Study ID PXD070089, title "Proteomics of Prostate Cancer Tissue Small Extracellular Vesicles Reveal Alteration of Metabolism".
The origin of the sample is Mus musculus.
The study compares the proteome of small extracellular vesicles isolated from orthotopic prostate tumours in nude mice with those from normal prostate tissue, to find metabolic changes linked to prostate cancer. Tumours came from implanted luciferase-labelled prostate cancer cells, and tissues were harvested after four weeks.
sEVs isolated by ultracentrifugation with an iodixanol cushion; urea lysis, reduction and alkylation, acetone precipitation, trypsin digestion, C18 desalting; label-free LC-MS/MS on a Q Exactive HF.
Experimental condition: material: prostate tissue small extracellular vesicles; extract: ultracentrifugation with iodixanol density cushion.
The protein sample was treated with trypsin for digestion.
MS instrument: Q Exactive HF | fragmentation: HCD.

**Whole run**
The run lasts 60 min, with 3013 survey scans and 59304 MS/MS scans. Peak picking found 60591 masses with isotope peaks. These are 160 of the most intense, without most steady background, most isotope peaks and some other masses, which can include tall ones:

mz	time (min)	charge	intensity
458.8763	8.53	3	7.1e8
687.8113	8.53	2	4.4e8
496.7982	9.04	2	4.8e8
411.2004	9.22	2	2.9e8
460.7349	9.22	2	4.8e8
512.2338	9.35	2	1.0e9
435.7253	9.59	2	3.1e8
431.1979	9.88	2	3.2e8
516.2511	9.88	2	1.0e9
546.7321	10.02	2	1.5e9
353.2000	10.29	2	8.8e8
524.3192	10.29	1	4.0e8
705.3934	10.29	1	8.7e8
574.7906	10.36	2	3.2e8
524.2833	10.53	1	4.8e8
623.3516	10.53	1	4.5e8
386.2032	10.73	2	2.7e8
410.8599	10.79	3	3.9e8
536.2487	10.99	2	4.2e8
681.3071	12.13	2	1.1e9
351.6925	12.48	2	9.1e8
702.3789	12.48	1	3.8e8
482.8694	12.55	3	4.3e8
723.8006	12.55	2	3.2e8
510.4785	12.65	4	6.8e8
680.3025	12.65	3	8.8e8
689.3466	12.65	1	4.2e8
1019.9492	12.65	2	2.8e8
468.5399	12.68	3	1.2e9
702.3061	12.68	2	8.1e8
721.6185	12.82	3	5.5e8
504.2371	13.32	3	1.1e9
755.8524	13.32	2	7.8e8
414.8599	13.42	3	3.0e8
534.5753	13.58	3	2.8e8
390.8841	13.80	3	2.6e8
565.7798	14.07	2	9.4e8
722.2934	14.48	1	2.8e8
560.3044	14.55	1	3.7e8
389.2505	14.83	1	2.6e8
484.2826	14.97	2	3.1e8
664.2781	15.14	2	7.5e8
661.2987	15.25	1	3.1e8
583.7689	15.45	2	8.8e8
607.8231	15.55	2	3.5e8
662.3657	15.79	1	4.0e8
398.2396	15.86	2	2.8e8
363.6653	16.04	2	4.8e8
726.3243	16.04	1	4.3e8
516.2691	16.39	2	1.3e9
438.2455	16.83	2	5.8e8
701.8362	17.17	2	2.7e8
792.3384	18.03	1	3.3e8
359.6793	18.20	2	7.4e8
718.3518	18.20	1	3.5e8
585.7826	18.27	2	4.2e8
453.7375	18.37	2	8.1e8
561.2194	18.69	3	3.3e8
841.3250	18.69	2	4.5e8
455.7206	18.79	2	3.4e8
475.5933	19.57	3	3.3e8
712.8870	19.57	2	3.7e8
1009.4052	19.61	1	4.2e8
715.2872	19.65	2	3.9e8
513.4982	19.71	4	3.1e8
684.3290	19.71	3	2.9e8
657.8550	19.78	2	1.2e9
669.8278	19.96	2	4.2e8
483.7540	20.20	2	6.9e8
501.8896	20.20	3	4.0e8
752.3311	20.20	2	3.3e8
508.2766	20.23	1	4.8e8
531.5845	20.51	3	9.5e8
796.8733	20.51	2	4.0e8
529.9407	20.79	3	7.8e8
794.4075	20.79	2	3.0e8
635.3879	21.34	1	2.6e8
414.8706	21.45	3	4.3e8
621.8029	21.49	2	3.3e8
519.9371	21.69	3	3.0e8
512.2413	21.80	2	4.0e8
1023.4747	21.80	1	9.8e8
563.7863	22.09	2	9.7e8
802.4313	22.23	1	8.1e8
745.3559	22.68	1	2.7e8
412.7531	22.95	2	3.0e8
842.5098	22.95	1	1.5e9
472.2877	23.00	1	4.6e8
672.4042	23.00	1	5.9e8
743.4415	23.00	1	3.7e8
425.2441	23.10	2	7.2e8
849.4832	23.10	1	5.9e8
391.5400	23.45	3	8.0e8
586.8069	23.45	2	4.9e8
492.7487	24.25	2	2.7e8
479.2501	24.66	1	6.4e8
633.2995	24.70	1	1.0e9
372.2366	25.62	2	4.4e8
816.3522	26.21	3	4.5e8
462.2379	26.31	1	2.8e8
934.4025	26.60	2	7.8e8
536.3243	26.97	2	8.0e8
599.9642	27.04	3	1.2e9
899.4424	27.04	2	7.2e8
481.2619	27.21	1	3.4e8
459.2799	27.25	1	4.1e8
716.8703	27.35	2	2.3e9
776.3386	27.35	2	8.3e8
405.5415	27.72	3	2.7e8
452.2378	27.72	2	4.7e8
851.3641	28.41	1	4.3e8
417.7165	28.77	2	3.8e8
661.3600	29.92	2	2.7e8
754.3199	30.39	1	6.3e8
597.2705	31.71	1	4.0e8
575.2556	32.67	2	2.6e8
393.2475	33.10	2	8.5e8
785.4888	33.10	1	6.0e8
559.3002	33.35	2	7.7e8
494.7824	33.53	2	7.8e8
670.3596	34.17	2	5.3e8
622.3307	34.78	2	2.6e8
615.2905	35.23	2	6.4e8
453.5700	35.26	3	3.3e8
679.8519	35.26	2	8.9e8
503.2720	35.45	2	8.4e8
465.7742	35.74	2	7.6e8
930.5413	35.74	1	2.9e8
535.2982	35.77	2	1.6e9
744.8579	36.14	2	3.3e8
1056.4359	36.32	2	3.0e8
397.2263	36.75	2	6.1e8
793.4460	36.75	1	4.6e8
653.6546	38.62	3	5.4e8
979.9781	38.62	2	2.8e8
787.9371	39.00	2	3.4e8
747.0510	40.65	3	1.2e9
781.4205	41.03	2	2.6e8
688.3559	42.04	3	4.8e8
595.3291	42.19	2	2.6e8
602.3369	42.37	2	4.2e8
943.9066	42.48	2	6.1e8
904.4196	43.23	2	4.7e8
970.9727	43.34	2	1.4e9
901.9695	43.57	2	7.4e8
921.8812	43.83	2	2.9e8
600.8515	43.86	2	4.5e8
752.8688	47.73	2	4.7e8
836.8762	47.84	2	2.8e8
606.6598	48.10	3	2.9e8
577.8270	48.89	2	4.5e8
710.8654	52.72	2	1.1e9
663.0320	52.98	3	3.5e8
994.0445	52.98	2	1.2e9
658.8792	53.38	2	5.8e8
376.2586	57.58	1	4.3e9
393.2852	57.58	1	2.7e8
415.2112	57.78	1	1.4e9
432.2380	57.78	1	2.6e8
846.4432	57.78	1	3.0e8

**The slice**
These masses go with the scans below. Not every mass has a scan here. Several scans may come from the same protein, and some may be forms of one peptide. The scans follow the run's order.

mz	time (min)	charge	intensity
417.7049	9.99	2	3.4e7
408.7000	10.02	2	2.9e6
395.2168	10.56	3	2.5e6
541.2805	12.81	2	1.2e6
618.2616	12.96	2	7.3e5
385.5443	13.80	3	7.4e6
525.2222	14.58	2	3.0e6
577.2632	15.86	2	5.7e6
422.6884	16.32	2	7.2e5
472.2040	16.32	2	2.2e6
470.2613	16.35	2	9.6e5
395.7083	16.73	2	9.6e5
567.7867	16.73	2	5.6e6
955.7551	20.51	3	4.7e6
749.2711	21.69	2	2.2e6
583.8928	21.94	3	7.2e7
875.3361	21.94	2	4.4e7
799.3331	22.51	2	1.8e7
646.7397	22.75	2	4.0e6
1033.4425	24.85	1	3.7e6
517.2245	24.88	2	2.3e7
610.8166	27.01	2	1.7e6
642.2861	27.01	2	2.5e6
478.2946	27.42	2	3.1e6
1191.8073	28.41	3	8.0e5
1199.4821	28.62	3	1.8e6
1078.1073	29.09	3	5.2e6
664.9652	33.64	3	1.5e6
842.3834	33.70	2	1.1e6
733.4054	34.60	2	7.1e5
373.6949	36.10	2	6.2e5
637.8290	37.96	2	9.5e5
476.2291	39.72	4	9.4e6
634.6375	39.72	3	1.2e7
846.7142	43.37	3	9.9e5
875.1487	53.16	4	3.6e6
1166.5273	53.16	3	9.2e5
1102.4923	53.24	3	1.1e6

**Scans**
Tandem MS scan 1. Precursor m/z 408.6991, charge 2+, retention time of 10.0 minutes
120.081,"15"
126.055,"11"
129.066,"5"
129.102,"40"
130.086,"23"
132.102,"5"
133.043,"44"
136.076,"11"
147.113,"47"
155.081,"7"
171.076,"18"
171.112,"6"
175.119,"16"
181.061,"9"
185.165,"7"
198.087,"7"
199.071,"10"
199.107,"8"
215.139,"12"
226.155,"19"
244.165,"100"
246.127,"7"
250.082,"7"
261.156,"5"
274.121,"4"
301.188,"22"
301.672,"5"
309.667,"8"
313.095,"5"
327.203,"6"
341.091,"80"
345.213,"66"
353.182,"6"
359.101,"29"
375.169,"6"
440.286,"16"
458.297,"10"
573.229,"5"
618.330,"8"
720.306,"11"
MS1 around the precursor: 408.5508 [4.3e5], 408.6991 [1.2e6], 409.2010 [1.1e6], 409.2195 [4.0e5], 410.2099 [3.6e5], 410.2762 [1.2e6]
Candidate peptides:
#1 E[Dehydrated]SC[Carbamidomethyl]LTPK	60%
#2 ES[Dehydrated]C[Carbamidomethyl]LTPK	30%
The peaks do not settle the modification site.
Protein: Albumin (Alb, P07724)
Annotated peaks (first sequence):
  147.113 y1
  244.165 y2
  345.213 y3
  458.297 y4
  618.330 y5
  309.667 y5^2
  353.182 y6^2
  199.071 b2
  359.101 b3
  573.229 b5
  129.102 y1-H2O
  130.086 y1-NH3
  226.155 y2-H2O
  327.203 y3-H2O
  440.286 y4-H2O
  181.061 b2-H2O
  341.091 b3-H2O
  171.076 a2
  171.112 internal-TP-CO
  199.107 internal-TP
  215.139 internal-LT
  246.127 internal-C[Carbamidomethyl]L-CO
  274.121 internal-C[Carbamidomethyl]L
  375.169 internal-C[Carbamidomethyl]LT
  133.043 imm C(cam)

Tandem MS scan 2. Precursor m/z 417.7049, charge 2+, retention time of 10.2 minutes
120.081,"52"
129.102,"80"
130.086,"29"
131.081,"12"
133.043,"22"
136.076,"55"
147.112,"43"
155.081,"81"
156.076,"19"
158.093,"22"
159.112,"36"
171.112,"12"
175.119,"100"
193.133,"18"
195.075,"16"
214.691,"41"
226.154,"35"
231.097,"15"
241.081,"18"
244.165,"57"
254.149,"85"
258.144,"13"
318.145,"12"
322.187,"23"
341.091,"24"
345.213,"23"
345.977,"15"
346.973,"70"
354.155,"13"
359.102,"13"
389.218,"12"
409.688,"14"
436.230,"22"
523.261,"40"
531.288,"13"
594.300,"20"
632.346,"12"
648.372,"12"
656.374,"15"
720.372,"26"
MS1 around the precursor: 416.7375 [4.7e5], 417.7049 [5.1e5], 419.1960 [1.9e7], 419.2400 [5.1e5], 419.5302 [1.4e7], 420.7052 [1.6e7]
Candidate peptides:
#1 ESC[Carbamidomethyl]LTPK	90%
Protein: Albumin (Alb, P07724)
Annotated peaks:
  147.112 y1
  244.165 y2
  345.213 y3
  129.102 y1-H2O
  130.086 y1-NH3
  226.154 y2-H2O
  359.102 b3-H2O
  133.043 imm C(cam)

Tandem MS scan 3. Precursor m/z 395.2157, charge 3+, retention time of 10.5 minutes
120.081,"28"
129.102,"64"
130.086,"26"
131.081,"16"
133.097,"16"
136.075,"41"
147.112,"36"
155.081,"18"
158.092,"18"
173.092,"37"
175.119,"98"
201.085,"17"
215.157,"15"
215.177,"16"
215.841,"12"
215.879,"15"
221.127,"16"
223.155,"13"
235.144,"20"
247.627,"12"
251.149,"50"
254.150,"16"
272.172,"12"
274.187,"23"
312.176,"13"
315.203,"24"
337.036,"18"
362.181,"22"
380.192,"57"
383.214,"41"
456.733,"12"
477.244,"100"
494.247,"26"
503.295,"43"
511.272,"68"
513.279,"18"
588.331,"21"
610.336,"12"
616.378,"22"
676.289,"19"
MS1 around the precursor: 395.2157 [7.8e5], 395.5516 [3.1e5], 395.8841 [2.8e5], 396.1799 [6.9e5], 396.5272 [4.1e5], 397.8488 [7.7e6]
Candidate peptides:
#1 HLEPPVQAHR	99%
Protein: Prominin-2 (Prom2, Q3UUY6)
Annotated peaks:
  175.119 y1
  312.176 y2
  383.214 y3
  511.272 y4
  610.336 y5
  251.149 b2
  380.192 b3
  477.244 b4
  158.092 y1-NH3
  494.247 y4-NH3
  247.627 y4-NH3^2
  362.181 b3-H2O
  223.155 a2

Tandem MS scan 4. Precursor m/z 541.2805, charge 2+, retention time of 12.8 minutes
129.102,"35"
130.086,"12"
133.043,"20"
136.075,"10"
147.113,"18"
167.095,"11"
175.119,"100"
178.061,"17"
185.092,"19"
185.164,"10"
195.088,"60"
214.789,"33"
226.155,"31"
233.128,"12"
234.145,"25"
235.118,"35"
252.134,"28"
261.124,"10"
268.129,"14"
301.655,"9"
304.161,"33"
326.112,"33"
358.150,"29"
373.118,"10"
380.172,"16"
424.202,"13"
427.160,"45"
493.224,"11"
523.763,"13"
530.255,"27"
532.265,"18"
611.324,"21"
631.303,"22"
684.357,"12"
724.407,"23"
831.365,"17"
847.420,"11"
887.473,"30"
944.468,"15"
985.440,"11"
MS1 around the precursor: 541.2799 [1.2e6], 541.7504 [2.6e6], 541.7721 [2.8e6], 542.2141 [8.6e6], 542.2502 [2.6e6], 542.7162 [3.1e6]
Candidate peptides:
#1 GHYLHEVAR	98%
Protein: Albumin (Alb, P07724)
Annotated peaks:
  175.119 y1
  611.324 y5
  724.407 y6
  887.473 y7
  195.088 b2
  358.150 b3
  167.095 a2
  136.075 imm Y

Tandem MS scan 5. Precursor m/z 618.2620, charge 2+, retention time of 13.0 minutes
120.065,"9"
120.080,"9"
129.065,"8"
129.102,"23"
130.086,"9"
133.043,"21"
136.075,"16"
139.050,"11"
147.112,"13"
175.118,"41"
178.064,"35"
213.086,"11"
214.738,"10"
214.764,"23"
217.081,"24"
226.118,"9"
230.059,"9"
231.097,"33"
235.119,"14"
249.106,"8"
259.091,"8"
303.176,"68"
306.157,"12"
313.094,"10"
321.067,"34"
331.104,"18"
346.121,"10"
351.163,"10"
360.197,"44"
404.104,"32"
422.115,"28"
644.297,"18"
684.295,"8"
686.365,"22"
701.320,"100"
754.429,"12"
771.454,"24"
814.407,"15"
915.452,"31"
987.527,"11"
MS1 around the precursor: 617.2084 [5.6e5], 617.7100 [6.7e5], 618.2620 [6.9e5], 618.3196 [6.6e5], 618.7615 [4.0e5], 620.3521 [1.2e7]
Candidate peptides:
#1 C[Carbamidomethyl]C[Carbamidomethyl]TLPE[Carbamidomethyl]DQR	40%
#2 C[Carbamidomethyl]C[Carbamidomethyl]TLPED[Carbamidomethyl]QR	35%
The peaks do not settle the modification site.
Protein: Albumin (Alb, P07724), if the peptide is right
Annotated peaks (first sequence):
  175.118 y1
  303.176 y2
  701.320 y5
  351.163 y5^2
  814.407 y6
  915.452 y7
  321.067 b2
  422.115 b3
  684.295 y5-NH3
  404.104 b3-H2O
  133.043 a1

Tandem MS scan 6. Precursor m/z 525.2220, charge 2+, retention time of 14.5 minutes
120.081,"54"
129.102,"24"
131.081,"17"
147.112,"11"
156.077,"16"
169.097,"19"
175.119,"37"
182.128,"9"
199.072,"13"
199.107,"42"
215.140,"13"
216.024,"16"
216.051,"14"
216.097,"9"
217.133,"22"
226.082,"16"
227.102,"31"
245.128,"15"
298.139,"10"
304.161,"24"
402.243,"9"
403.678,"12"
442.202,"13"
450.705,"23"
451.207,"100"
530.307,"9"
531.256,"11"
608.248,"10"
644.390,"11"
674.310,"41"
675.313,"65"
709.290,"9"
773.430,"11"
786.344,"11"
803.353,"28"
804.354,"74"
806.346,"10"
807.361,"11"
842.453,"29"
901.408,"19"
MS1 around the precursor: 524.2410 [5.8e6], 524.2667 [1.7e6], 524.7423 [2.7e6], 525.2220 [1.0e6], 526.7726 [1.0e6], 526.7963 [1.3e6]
Candidate peptides:
#1 ENPTTFM[Oxidation]GH	80%
Protein: Albumin (Alb, P07724), if the peptide is right
Annotated peaks:
  156.077 y1
  608.248 y5
  709.290 y6
  806.346 y7
  403.678 y7^2
  226.082 b2-H2O
  216.097 a2
  120.081 imm F

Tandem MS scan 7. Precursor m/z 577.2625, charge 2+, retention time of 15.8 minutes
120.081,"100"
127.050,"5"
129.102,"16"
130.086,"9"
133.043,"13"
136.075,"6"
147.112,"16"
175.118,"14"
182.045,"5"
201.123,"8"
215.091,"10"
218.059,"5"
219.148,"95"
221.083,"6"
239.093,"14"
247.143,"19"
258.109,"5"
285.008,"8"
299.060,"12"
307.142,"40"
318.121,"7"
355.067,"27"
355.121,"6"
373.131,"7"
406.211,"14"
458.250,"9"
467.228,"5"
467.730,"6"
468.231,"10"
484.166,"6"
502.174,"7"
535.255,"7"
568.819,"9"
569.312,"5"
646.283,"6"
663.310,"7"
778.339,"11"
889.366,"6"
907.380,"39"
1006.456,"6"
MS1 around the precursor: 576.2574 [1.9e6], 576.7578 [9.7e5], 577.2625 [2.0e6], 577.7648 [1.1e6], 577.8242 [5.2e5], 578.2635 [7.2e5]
Candidate peptides:
#1 FVEDQEVC[Carbamidomethyl]K	99%
Protein: Albumin (Alb, P07724)
Annotated peaks:
  147.112 y1
  307.142 y2
  406.211 y3
  535.255 y4
  663.310 y5
  778.339 y6
  907.380 y7
  1006.456 y8
  247.143 b2
  129.102 y1-H2O
  130.086 y1-NH3
  646.283 y5-NH3
  889.366 y7-H2O
  219.148 a2
  258.109 internal-QE
  355.121 internal-EDQ-H2O
  373.131 internal-EDQ
  502.174 internal-EDQE
  120.081 imm F
  133.043 imm C(cam)

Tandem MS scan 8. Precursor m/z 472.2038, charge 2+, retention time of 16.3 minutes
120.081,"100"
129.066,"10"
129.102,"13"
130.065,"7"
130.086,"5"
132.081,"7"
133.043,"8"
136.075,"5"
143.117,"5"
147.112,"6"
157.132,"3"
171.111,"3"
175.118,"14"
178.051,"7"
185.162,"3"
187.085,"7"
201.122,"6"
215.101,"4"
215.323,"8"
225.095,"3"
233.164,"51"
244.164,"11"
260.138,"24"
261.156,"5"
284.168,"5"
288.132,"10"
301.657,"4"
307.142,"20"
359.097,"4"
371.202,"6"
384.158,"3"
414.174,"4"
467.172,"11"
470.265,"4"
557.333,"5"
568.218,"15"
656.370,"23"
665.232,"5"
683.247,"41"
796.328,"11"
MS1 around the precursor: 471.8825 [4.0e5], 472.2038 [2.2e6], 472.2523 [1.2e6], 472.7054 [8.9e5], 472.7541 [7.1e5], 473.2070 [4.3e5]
Candidate peptides:
#1 FLDTC[Carbamidomethyl]C[Carbamidomethyl]K	99%
Protein: Albumin (Alb, P07724)
Annotated peaks:
  147.112 y1
  307.142 y2
  467.172 y3
  568.218 y4
  683.247 y5
  796.328 y6
  261.156 b2
  129.102 y1-H2O
  130.086 y1-NH3
  665.232 y5-H2O
  233.164 a2
  120.081 imm F
  133.043 imm C(cam)

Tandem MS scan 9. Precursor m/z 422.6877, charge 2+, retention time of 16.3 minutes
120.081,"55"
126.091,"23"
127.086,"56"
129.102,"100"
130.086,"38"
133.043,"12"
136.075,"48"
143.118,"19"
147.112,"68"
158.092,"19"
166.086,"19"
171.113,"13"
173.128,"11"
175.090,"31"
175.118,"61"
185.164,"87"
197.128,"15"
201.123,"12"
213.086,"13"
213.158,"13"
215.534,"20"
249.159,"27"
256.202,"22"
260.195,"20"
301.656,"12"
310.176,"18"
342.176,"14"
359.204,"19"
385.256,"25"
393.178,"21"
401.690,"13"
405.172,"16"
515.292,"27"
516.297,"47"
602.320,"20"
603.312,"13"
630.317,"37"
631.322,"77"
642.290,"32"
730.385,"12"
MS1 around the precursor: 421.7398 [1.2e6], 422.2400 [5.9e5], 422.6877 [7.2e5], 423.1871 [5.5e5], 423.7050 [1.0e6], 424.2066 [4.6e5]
Candidate peptides:
#1 AMC[Carbamidomethyl]TSFK	45%
Protein: Albumin (Alb, P07724), if the peptide is right
Annotated peaks:
  147.112 y1
  642.290 y5
  129.102 y1-H2O
  130.086 y1-NH3
  175.090 a2
  120.081 imm F
  133.043 imm C(cam)

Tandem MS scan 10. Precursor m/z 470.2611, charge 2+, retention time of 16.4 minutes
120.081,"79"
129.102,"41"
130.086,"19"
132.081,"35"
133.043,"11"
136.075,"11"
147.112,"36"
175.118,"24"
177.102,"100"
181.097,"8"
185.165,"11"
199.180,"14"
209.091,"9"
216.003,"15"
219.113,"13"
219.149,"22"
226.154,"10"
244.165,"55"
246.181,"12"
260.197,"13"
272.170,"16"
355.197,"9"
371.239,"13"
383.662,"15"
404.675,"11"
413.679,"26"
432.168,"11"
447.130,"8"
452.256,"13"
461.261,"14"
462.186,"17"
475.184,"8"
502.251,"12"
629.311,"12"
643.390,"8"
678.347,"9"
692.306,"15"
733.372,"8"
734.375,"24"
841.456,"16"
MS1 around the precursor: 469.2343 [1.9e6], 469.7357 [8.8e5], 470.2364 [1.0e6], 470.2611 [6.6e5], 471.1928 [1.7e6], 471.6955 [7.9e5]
Candidate peptides:
#1 QPLVEEPK	75%
Protein: Albumin (Alb, P07724), if the peptide is right
Annotated peaks:
  147.112 y1
  244.165 y2
  502.251 y4
  129.102 y1-H2O
  130.086 y1-NH3
  226.154 y2-H2O
  355.197 y3-H2O
  209.091 b2-NH3
  678.347 b6-H2O
  461.261 parent-H2O^2

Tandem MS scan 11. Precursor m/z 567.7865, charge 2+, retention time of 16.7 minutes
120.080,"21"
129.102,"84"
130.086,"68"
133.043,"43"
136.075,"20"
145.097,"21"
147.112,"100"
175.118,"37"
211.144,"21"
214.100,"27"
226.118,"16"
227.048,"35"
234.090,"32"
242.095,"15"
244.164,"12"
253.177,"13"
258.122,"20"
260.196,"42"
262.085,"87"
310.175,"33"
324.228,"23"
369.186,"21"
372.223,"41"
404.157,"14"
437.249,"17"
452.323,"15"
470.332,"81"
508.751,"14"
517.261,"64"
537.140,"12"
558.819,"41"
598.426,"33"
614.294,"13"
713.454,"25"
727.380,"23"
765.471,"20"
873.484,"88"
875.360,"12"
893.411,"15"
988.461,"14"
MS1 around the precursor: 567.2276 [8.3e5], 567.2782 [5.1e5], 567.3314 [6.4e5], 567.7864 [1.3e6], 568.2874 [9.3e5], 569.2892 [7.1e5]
Candidate peptides:
#1 TC[Carbamidomethyl]C[Carbamidomethyl]DKPLLK	99%
Protein: Albumin (Alb, P07724)
Annotated peaks:
  147.112 y1
  260.196 y2
  470.332 y4
  598.426 y5
  713.454 y6
  873.484 y7
  437.249 y7^2
  517.261 y8^2
  262.085 b2
  537.140 b4
  988.461 b8
  129.102 y1-H2O
  130.086 y1-NH3
  452.323 y4-H2O
  508.751 y8-NH3^2
  234.090 a2
  211.144 internal-PL
  324.228 internal-PLL
  404.157 internal-C[Carbamidomethyl]DK
  133.043 imm C(cam)

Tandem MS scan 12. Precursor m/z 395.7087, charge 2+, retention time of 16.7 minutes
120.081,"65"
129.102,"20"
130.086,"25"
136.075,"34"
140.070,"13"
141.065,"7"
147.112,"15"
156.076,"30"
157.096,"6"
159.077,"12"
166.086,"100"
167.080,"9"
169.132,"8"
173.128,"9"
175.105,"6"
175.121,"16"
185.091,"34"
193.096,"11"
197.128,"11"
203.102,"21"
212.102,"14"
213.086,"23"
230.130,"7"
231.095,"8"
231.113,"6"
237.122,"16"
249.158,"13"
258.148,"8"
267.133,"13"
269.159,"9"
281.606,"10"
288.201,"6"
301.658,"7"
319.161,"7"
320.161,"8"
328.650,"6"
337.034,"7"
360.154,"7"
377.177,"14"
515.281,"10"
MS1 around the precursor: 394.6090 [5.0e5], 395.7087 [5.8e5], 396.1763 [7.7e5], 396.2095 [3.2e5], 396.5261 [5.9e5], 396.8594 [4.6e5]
Candidate peptides:
#1 TTGYVIH	80%
Protein: Very-long-chain 3-oxoacyl-CoA reductase (Hsd17b12, O70503), if the peptide is right
Annotated peaks:
  156.076 y1
  269.159 y2
  203.102 b2
  185.091 b2-H2O
  175.105 a2
  320.161 internal-GYV
  136.075 imm Y

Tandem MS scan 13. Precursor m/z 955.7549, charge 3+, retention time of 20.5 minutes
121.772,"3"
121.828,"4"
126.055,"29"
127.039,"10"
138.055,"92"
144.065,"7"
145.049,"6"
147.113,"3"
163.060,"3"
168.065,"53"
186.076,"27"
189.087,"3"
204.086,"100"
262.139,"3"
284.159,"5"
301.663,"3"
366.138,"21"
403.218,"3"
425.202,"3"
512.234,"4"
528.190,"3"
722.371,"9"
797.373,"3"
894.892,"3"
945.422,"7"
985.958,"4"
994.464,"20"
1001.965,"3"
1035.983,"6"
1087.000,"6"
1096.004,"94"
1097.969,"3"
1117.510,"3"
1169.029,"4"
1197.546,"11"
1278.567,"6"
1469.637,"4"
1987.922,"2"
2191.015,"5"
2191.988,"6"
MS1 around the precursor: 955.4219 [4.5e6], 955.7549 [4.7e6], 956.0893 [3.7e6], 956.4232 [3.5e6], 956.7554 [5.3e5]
Candidate peptides:
#1 TSITC[Carbamidomethyl]C[Carbamidomethyl]TN[Glycan:HexNAc2Hex2Fuc1]ATRPLSYDK at M+1	90%
Protein: Beta-microseminoprotein (Msmb, O08540)
Annotated peaks:
  147.113 y1
  262.139 y2
  425.202 y3
  512.234 y4
  722.371 y6
  189.087 b2
  403.218 b4
  284.159 b3-H2O
  138.055 ox HexNAc fragment
  144.065 ox HexNAc fragment
  168.065 ox HexNAc-2H2O
  186.076 ox HexNAc-H2O
  204.086 ox HexNAc
  366.138 ox HexHexNAc
  528.190 ox Hex2HexNAc
  994.464 Y0^2
  1096.004 Y1^2
  1169.029 Y1+Fuc^2
  1197.546 Y2^2
  1278.567 Y3^2
  1987.922 Y0
  2191.015 Y1

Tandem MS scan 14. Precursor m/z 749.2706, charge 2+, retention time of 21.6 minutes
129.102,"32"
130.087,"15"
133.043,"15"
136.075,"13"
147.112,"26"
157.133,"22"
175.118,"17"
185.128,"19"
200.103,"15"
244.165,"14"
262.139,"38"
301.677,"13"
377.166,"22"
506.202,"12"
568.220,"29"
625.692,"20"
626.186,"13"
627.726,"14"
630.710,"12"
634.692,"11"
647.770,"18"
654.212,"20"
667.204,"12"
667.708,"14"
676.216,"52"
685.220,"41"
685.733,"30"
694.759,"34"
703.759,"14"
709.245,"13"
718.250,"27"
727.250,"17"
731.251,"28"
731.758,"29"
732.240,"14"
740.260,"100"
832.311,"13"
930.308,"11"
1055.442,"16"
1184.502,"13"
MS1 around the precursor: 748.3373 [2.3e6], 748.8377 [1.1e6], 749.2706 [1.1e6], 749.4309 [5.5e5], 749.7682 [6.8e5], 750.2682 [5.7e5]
Candidate peptides: unknown

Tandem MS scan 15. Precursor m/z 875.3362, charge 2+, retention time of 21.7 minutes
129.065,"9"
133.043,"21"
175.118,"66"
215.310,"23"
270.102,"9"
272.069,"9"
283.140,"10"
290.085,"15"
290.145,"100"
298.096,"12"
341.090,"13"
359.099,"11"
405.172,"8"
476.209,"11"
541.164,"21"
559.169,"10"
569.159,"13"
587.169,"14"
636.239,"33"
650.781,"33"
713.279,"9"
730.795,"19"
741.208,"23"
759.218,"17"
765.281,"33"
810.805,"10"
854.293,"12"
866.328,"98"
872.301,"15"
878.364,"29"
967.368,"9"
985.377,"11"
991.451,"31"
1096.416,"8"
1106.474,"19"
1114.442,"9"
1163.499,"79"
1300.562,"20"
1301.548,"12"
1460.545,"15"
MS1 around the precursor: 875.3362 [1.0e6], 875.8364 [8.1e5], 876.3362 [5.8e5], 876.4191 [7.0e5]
Candidate peptides:
#1 EC[Carbamidomethyl]C[Carbamidomethyl]HGDLLEC[Carbamidomethyl]ADDR	99%
Protein: Albumin (Alb, P07724)
Annotated peaks:
  175.118 y1
  290.145 y2
  405.172 y3
  476.209 y4
  636.239 y5
  765.281 y6
  878.364 y7
  991.451 y8
  1106.474 y9
  1163.499 y10
  1300.562 y11
  650.781 y11^2
  730.795 y12^2
  810.805 y13^2
  587.169 b4
  759.218 b6
  872.301 b7
  985.377 b8
  272.069 b2-H2O
  569.159 b4-H2O
  741.208 b6-H2O
  854.293 b7-H2O
  967.368 b8-H2O
  1096.416 b9-H2O
  866.328 parent-H2O^2
  270.102 internal-C[Carbamidomethyl]H-CO
  298.096 internal-C[Carbamidomethyl]H
  133.043 imm C(cam)

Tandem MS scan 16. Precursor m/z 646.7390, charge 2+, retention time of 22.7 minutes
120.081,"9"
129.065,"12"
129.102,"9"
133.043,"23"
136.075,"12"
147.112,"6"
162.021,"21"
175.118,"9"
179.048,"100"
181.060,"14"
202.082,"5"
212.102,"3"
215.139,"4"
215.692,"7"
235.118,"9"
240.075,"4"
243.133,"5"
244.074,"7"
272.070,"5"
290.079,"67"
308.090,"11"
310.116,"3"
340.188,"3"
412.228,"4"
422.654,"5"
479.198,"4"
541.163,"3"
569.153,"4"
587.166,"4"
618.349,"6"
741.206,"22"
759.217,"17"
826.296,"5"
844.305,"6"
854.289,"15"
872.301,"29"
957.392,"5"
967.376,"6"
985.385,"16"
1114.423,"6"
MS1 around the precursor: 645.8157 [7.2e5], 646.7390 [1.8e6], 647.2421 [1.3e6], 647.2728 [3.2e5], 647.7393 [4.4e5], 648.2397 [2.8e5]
Compared with scan 15, this peptide measures about 457.19 Da lighter. Shared peaks include scan 15's b4, b6, b7 and b8. Moved by the same mass: that scan's y5 to 179.048 (y1 here), y6 to 308.090 (y2 here).
Candidate peptides:
#1 EC[Carbamidomethyl]C[Carbamidomethyl]HGDLLEC[Carbamidomethyl]	99%
Protein: Albumin (Alb, P07724)
Annotated peaks:
  179.048 y1
  308.090 y2
  290.079 b2
  587.166 b4
  759.217 b6
  872.301 b7
  985.385 b8
  1114.423 b9
  272.070 b2-H2O
  569.153 b4-H2O
  741.206 b6-H2O
  854.289 b7-H2O
  967.376 b8-H2O
  844.305 a7
  957.392 a8
  215.139 internal-LE-CO
  243.133 internal-LE
  310.116 internal-HGD
  133.043 imm C(cam)

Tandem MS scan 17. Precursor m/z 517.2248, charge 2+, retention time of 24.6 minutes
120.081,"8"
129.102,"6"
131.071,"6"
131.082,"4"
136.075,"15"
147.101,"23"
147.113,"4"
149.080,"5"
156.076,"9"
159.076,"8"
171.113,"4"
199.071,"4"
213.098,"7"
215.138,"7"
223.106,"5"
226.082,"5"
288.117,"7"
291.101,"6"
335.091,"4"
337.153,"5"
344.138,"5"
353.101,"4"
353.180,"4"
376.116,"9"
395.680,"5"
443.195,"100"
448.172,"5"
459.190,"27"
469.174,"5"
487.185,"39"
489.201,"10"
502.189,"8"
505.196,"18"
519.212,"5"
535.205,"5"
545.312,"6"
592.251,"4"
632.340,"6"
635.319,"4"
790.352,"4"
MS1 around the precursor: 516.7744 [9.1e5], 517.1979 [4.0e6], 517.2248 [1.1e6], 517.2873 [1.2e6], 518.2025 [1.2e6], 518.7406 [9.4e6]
Candidate peptides:
#1 ENPTTFMGH	85%
Protein: Albumin (Alb, P07724)
Annotated peaks:
  156.076 y1
  213.098 y2
  344.138 y3
  592.251 y5
  790.352 y7
  395.680 y7^2
  226.082 b2-H2O
  120.081 imm F

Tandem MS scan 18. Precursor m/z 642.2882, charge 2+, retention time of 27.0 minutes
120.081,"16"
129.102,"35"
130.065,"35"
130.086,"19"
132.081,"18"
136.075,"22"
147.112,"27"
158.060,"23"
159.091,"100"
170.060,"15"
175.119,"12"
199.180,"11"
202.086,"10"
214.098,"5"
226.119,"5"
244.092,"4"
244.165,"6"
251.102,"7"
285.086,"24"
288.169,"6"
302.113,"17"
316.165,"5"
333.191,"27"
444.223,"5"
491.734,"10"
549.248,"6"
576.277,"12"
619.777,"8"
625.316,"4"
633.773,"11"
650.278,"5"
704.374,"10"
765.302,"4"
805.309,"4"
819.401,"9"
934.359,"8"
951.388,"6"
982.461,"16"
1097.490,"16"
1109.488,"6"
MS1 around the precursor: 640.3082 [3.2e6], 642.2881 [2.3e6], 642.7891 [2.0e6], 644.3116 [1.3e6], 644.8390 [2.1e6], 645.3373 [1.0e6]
Candidate peptides:
#1 WDYDKNEWK	99%
Protein: Cytochrome c oxidase subunit 4 isoform 1, mitochondrial (Cox4i1, P19783)
Annotated peaks:
  147.112 y1
  333.191 y2
  576.277 y4
  704.374 y5
  819.401 y6
  982.461 y7
  491.734 y7^2
  1097.490 y8
  549.248 y8^2
  302.113 b2
  951.388 b7
  129.102 y1-H2O
  130.086 y1-NH3
  316.165 y2-NH3
  444.223 y3-H2O
  805.309 b6-NH3
  934.359 b7-NH3
  633.773 parent-NH3^2
  244.092 internal-NE
  136.075 imm Y
  159.091 imm W

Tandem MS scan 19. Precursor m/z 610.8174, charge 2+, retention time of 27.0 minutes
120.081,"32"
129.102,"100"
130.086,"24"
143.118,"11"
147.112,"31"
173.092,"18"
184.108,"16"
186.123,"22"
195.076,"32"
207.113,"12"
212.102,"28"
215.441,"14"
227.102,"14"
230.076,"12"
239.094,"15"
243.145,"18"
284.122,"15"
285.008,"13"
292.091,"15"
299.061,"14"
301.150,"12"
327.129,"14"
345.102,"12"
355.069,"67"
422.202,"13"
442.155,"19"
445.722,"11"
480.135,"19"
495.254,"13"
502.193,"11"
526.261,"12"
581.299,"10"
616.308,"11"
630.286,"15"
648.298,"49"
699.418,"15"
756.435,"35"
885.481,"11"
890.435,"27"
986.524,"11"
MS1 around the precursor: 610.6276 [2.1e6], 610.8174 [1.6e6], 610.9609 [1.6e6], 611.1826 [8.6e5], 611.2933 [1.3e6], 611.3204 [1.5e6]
Candidate peptides:
#1 FSTEGPNLVTR	90%
Protein: Albumin (Alb, P07724)
Annotated peaks:
  699.418 y6
  756.435 y7
  885.481 y8
  986.524 y9
  207.113 a2
  120.081 imm F

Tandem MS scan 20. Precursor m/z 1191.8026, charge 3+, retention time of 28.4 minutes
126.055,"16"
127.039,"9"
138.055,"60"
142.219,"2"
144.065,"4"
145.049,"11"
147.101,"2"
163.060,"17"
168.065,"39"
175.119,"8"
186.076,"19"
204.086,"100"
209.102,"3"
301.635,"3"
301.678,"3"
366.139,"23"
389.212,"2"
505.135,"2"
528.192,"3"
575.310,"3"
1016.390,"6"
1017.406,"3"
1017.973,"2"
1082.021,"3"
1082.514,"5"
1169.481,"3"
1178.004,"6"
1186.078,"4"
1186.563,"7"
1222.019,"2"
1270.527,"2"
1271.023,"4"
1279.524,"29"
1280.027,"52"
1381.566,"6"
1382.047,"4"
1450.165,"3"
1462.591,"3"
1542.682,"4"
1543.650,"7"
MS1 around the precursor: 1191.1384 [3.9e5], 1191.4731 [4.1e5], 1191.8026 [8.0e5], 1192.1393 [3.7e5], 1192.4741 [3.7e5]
Candidate peptides:
#1 DNC[Carbamidomethyl]DVQFHPEN[Glycan:HexNAc2Hex5]C[Carbamidomethyl]TYSVVDR at M+2	90%
Protein: Beta-microseminoprotein (Msmb, O08540)
Annotated peaks:
  175.119 y1
  389.212 y3
  575.310 y5
  505.135 b4
  1016.390 b8
  138.055 ox HexNAc fragment
  144.065 ox HexNAc fragment
  168.065 ox HexNAc-2H2O
  186.076 ox HexNAc-H2O
  204.086 ox HexNAc
  366.139 ox HexHexNAc
  528.192 ox Hex2HexNAc
  1178.004 Y0^2
  1279.524 Y1^2
  1280.027 Y1^2 M+1

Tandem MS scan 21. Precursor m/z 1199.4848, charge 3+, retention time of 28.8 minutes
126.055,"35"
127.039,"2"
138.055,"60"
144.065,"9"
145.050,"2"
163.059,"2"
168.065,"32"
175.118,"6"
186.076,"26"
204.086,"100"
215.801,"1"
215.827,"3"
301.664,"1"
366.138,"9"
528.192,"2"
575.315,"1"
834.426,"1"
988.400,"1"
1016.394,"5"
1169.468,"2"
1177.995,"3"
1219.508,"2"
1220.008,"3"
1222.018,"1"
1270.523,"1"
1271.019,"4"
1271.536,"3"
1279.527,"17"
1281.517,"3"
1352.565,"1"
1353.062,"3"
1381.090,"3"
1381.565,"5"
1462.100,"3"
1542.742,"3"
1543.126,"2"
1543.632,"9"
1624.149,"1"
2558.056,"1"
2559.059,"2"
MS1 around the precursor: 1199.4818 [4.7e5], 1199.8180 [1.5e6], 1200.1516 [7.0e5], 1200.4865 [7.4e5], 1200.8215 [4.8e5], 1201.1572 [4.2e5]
Candidate peptides: none found

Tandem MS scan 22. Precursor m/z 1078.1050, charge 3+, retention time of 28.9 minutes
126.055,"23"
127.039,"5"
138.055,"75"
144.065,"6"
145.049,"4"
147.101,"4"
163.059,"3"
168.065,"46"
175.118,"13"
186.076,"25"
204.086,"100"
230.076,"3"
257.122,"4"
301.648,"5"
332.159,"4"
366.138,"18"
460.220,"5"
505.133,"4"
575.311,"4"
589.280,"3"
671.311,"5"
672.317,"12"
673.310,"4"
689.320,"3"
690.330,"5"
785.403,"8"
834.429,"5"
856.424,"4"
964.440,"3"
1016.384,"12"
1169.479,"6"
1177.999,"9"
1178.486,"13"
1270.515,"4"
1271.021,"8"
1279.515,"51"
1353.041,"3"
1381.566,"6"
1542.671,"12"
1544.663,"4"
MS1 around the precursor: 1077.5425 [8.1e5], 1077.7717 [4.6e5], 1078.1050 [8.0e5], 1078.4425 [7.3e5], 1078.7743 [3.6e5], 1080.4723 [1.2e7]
Candidate peptides: no reliable match

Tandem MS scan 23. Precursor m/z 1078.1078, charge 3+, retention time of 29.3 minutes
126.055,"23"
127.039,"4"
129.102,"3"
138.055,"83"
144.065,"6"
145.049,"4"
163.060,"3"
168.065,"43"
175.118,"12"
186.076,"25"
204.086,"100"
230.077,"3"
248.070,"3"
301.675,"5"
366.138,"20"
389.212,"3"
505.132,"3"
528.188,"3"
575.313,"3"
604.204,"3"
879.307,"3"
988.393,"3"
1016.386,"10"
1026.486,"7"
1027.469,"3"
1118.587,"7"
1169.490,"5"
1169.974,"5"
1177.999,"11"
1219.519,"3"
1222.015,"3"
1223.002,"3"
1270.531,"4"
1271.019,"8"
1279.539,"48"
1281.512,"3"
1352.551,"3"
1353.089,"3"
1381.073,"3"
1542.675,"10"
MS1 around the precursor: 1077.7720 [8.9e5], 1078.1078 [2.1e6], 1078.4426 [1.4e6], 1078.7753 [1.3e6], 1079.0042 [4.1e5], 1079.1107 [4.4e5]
Candidate peptides:
#1 DNC[Carbamidomethyl]DVQFHPEN[Glycan:HexNAc2Hex2Fuc1]C[Carbamidomethyl]TYSVVDR at M+1	90%
Protein: Beta-microseminoprotein (Msmb, O08540)
Annotated peaks:
  175.118 y1
  389.212 y3
  575.313 y5
  230.077 b2
  505.132 b4
  604.204 b5
  1016.386 b8
  988.393 a8
  138.055 ox HexNAc fragment
  144.065 ox HexNAc fragment
  168.065 ox HexNAc-2H2O
  186.076 ox HexNAc-H2O
  204.086 ox HexNAc
  366.138 ox HexHexNAc
  528.188 ox Hex2HexNAc
  1177.999 Y0^2
  1279.539 Y1^2
  1352.551 Y1+Fuc^2
  1381.073 Y2^2

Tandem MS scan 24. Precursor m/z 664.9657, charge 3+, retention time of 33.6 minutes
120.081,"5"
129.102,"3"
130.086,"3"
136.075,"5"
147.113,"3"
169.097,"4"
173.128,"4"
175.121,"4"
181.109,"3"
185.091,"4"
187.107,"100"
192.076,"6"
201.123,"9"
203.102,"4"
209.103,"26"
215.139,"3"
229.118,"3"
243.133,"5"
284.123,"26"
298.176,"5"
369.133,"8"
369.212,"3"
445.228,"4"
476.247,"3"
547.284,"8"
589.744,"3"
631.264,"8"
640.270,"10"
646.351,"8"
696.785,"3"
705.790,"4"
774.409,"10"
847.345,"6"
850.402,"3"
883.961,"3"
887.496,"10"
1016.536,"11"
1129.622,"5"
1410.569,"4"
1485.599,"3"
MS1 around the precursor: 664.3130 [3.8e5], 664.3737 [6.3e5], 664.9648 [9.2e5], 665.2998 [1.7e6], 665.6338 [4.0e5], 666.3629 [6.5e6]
Candidate peptides:
#1 AHC[Carbamidomethyl]LSEVEHDTMPADLPA	90%
Protein: Albumin (Alb, P07724)
Annotated peaks:
  187.107 y2
  209.103 b2
  369.133 b3
  589.744 b10^2
  640.270 b11^2
  1410.569 b12
  705.790 b12^2
  847.345 b15^2
  169.097 y2-H2O
  631.264 b11-H2O^2
  696.785 b12-H2O^2
  181.109 a2
  173.128 internal-LS-CO
  201.123 internal-LS
  229.118 internal-EV
  284.123 internal-PAD

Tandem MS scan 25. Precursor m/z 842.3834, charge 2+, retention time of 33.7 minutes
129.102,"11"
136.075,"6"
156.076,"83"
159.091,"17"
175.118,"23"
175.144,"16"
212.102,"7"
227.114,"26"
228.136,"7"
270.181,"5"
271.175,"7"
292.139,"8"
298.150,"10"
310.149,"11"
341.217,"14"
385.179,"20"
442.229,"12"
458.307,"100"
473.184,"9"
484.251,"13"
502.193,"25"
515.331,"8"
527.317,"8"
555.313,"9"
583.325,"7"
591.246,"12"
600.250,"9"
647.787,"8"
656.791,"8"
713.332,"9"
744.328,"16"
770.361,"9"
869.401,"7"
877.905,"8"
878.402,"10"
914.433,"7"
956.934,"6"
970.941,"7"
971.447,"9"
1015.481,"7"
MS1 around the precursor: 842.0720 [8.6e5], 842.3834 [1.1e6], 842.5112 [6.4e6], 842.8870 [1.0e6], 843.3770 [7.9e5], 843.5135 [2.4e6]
Candidate peptides: no reliable match

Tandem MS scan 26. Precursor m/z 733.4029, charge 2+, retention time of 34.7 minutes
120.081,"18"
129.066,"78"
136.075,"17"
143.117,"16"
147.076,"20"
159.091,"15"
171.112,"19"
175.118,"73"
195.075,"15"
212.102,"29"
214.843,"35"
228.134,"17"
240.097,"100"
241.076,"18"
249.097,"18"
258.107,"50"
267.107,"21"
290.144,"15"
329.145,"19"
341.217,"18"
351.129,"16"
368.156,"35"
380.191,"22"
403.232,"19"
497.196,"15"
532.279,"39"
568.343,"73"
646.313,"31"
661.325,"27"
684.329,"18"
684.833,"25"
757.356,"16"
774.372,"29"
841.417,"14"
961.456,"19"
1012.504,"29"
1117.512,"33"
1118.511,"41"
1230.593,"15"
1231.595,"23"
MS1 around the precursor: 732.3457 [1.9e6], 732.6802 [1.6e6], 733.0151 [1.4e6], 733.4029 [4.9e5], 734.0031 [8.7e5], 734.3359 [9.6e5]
Candidate peptides:
#1 GLLGLGSDGQPPVQK	60%
Protein: Major vault protein (Mvp, Q9EQK5), if the peptide is right
Annotated peaks:
  568.343 y5
  1012.504 y10
  171.112 b2
  341.217 b4
  143.117 a2

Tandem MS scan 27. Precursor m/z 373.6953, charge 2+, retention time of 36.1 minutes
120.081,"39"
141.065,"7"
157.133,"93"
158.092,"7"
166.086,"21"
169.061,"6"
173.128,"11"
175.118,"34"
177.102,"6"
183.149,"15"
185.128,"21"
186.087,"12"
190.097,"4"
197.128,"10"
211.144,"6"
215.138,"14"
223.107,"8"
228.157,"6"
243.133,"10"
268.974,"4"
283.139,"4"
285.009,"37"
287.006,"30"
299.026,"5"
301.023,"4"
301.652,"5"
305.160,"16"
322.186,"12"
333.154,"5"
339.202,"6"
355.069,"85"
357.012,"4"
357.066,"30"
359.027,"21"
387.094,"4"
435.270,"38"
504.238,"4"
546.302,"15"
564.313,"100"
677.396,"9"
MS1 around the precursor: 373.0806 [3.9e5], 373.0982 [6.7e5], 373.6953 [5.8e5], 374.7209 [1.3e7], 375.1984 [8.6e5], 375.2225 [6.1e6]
Candidate peptides: unassigned

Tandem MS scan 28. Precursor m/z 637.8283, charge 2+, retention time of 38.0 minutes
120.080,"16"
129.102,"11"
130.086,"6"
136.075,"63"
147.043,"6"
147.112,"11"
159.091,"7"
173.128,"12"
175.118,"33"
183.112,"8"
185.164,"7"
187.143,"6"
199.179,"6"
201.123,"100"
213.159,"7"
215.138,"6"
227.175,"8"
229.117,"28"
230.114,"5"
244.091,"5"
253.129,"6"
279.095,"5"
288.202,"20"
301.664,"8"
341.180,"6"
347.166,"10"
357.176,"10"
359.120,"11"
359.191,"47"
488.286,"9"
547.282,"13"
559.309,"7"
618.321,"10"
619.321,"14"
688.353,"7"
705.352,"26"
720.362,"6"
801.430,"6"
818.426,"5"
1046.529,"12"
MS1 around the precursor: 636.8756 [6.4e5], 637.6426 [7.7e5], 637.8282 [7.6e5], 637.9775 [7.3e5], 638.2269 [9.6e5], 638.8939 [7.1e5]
Candidate peptides:
#1 DLSGTLESIPDK	99%
Protein: Apolipoprotein C-I (Apoc1, P34928)
Annotated peaks:
  147.112 y1
  359.191 y3
  559.309 y5
  688.353 y6
  801.430 y7
  1046.529 y10
  229.117 b2
  129.102 y1-H2O
  130.086 y1-NH3
  341.180 y3-H2O
  201.123 a2

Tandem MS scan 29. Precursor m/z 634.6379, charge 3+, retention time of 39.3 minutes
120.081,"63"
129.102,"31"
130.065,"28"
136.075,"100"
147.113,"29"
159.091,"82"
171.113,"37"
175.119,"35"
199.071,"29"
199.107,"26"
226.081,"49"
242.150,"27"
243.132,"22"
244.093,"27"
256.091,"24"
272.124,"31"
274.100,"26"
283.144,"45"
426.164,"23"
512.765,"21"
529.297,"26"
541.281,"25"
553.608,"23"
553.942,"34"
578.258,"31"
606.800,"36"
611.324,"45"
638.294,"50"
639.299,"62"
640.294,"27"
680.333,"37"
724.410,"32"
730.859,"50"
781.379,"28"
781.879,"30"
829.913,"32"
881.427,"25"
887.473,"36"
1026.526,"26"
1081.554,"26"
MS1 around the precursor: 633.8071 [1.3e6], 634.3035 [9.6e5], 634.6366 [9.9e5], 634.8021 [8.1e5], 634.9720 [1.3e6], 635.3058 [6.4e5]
Compared with scan 4, the neutral mass is about 820.35 Da heavier. Shared peaks include that scan's y1, y5, y6 and y7.
Candidate peptides:
#1 ENPTTFMGHYLHEVAR	99%
Protein: Albumin (Alb, P07724)
Annotated peaks:
  175.119 y1
  611.324 y5
  724.410 y6
  887.473 y7
  512.765 y8^2
  1081.554 y9
  541.281 y9^2
  606.800 y10^2
  680.333 y11^2
  730.859 y12^2
  781.379 y13^2
  829.913 y14^2
  553.608 y14^3
  244.093 b2
  226.081 b2-H2O
  171.113 internal-VA
  199.107 internal-PT
  120.081 imm F
  136.075 imm Y
  553.942 y14^3 M+1
  781.879 y13^2 M+1

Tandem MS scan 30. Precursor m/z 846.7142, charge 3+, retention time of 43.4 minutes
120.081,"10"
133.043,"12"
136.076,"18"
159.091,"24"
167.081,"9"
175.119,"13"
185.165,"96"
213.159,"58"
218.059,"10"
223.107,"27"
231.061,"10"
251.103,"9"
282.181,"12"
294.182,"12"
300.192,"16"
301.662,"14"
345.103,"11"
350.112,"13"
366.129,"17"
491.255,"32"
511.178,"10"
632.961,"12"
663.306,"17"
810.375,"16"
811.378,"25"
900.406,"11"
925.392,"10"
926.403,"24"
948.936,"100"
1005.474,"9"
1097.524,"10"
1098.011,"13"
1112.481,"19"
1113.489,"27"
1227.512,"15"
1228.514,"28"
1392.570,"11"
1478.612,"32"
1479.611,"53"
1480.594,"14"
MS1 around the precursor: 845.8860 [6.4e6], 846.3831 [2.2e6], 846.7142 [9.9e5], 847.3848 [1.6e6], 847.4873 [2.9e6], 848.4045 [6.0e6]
Candidate peptides:
#1 DDNPSLPPFERPEAEAMC[Carbamidomethyl]TSFK	90%
Protein: Albumin (Alb, P07724)
Annotated peaks:
  294.182 y2
  900.406 y15^2
  1005.474 y17^2
  1097.524 y19^2
  231.061 b2
  345.103 b3
  1112.481 b10
  948.936 b17^2
  511.178 b5-H2O
  120.081 imm F
  133.043 imm C(cam)

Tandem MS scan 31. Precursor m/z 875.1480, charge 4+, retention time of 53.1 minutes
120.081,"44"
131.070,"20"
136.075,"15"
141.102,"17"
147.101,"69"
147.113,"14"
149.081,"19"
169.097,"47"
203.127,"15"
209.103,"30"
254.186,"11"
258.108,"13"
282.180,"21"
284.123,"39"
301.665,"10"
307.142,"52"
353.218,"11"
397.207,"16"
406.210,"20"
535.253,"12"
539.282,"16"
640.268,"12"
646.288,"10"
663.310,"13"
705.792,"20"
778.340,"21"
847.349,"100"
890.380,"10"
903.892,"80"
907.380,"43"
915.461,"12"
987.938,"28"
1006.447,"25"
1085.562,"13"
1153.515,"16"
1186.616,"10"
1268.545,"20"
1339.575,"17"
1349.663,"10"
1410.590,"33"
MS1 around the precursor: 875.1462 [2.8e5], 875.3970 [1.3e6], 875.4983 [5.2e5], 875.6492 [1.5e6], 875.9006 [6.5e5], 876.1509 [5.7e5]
Against scan 24, this peptide measures about 1504.69 Da heavier. The peaks in common include scan 24's b2, b11^2, b12^2 and b15^2.
Candidate peptides:
#1 AHC[Carbamidomethyl]LSEVEHDTMPADLPAIAADFVEDQEVC[Carbamidomethyl]K	99%
Protein: Albumin (Alb, P07724)
Annotated peaks:
  147.113 y1
  307.142 y2
  406.210 y3
  535.253 y4
  663.310 y5
  778.340 y6
  907.380 y7
  1006.447 y8
  1153.515 y9
  1268.545 y10
  1339.575 y11
  209.103 b2
  640.268 b11^2
  705.792 b12^2
  847.349 b15^2
  903.892 b16^2
  987.938 b18^2
  646.288 y5-NH3
  141.102 internal-PA-CO
  169.097 internal-PA
  258.108 internal-QE
  282.180 internal-LPA
  284.123 internal-PAD
  353.218 internal-PAIA
  397.207 internal-PADL
  539.282 internal-PAIAAD
  120.081 imm F

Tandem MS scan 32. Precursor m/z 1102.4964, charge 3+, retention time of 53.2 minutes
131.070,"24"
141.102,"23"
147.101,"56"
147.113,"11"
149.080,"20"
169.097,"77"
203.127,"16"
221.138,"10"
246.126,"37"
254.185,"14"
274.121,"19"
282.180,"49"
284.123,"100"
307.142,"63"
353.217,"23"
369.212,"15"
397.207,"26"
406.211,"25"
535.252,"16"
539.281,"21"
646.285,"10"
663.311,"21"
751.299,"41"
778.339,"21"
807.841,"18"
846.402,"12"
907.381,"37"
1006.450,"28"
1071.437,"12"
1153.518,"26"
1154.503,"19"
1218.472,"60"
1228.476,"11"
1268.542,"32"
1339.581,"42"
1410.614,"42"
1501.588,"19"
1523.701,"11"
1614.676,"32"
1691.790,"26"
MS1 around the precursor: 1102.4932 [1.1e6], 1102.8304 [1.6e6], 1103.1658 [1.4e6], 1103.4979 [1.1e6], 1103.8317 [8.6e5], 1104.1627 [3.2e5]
Against scan 31, the neutral mass is about 192.10 Da lighter. Recurring here: that scan's y4, y5, y6, y7, y8, y9, y10 and y11. Moved by the same mass, divided by the ion's charge: that scan's b15^2 to 751.299 (b13^2 here), b16^2 to 807.841 (b14^2 here).
Candidate peptides:
#1 C[Carbamidomethyl]LSEVEHDTM[Oxidation]PADLPAIAADFVEDQEVC[Carbamidomethyl]K	98%
Protein: Albumin (Alb, P07724)
Annotated peaks:
  147.113 y1
  307.142 y2
  406.211 y3
  535.252 y4
  663.311 y5
  778.339 y6
  907.381 y7
  1006.450 y8
  1153.518 y9
  1268.542 y10
  1339.581 y11
  1410.614 y12
  1523.701 y13
  1691.790 y15
  846.402 y15^2
  274.121 b2
  1071.437 b9
  1218.472 b10
  1501.588 b13
  751.299 b13^2
  1614.676 b14
  807.841 b14^2
  646.285 y5-NH3
  246.126 a2
  141.102 internal-PA-CO
  169.097 internal-PA
  282.180 internal-LPA
  284.123 internal-PAD
  353.217 internal-PAIA
  397.207 internal-PADL
  539.281 internal-PAIAAD

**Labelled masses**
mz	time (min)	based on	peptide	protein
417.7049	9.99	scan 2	ESC[Carbamidomethyl]LTPK	Alb
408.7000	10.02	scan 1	E[Dehydrated]SC[Carbamidomethyl]LTPK (site uncertain)	Alb
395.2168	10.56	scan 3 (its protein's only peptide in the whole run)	HLEPPVQAHR	Prom2 (rests on one peptide)
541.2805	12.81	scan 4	GHYLHEVAR	Alb
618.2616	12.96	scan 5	C[Carbamidomethyl]C[Carbamidomethyl]TLPE[Carbamidomethyl]DQR (only a guess)	Alb, if the peptide is right
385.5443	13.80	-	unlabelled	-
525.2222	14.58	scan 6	ENPTTFM[Oxidation]GH (uncertain)	Alb, if the peptide is right
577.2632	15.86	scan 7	FVEDQEVC[Carbamidomethyl]K	Alb
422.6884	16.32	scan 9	AMC[Carbamidomethyl]TSFK (only a guess)	Alb, if the peptide is right
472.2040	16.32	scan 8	FLDTC[Carbamidomethyl]C[Carbamidomethyl]K	Alb
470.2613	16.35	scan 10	QPLVEEPK (uncertain)	Alb, if the peptide is right
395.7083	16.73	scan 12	TTGYVIH (uncertain)	Hsd17b12, if the peptide is right
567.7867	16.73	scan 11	TC[Carbamidomethyl]C[Carbamidomethyl]DKPLLK	Alb
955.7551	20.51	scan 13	TSITC[Carbamidomethyl]C[Carbamidomethyl]TN[Glycan:HexNAc2Hex2Fuc1]ATRPLSYDK at M+1	Msmb
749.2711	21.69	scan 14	unlabelled	-
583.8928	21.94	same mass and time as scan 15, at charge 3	EC[Carbamidomethyl]C[Carbamidomethyl]HGDLLEC[Carbamidomethyl]ADDR	Alb
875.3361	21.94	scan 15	EC[Carbamidomethyl]C[Carbamidomethyl]HGDLLEC[Carbamidomethyl]ADDR	Alb
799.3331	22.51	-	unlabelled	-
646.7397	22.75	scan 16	EC[Carbamidomethyl]C[Carbamidomethyl]HGDLLEC[Carbamidomethyl]	Alb
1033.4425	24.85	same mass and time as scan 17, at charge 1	ENPTTFMGH	Alb
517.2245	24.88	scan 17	ENPTTFMGH	Alb
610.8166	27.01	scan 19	FSTEGPNLVTR	Alb
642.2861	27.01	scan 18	WDYDKNEWK	Cox4i1
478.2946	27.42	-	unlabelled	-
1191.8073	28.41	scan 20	DNC[Carbamidomethyl]DVQFHPEN[Glycan:HexNAc2Hex5]C[Carbamidomethyl]TYSVVDR at M+2	Msmb
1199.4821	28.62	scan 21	unlabelled	-
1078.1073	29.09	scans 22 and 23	DNC[Carbamidomethyl]DVQFHPEN[Glycan:HexNAc2Hex2Fuc1]C[Carbamidomethyl]TYSVVDR at M+1	Msmb
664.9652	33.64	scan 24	AHC[Carbamidomethyl]LSEVEHDTMPADLPA	Alb
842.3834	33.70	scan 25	unlabelled	-
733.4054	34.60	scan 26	GLLGLGSDGQPPVQK (uncertain)	Mvp, if the peptide is right
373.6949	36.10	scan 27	unlabelled	-
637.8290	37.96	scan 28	DLSGTLESIPDK	Apoc1
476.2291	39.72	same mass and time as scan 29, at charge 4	ENPTTFMGHYLHEVAR	Alb
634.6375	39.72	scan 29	ENPTTFMGHYLHEVAR	Alb
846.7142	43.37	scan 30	DDNPSLPPFERPEAEAMC[Carbamidomethyl]TSFK	Alb
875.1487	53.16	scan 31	AHC[Carbamidomethyl]LSEVEHDTMPADLPAIAADFVEDQEVC[Carbamidomethyl]K	Alb
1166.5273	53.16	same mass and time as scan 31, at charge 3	AHC[Carbamidomethyl]LSEVEHDTMPADLPAIAADFVEDQEVC[Carbamidomethyl]K	Alb
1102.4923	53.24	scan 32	C[Carbamidomethyl]LSEVEHDTM[Oxidation]PADLPAIAADFVEDQEVC[Carbamidomethyl]K	Alb

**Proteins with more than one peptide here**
- Scans 1, 2, 4, 7, 8, 11, 15, 16, 17, 19, 24, 29, 30, 31 and 32: 14 peptides of Albumin (Alb, P07724). These scans cover residues 131-168, 199-205, 268-281, 301-309, 311-341, 578-584 and 592-602 of its 608 residues. Scans 5, 6, 9 and 10 may belong here too.
- Scans 13, 20 and 23: 2 peptides of Beta-microseminoprotein (Msmb, O08540). These scans cover residues 64-99 of its 113 residues.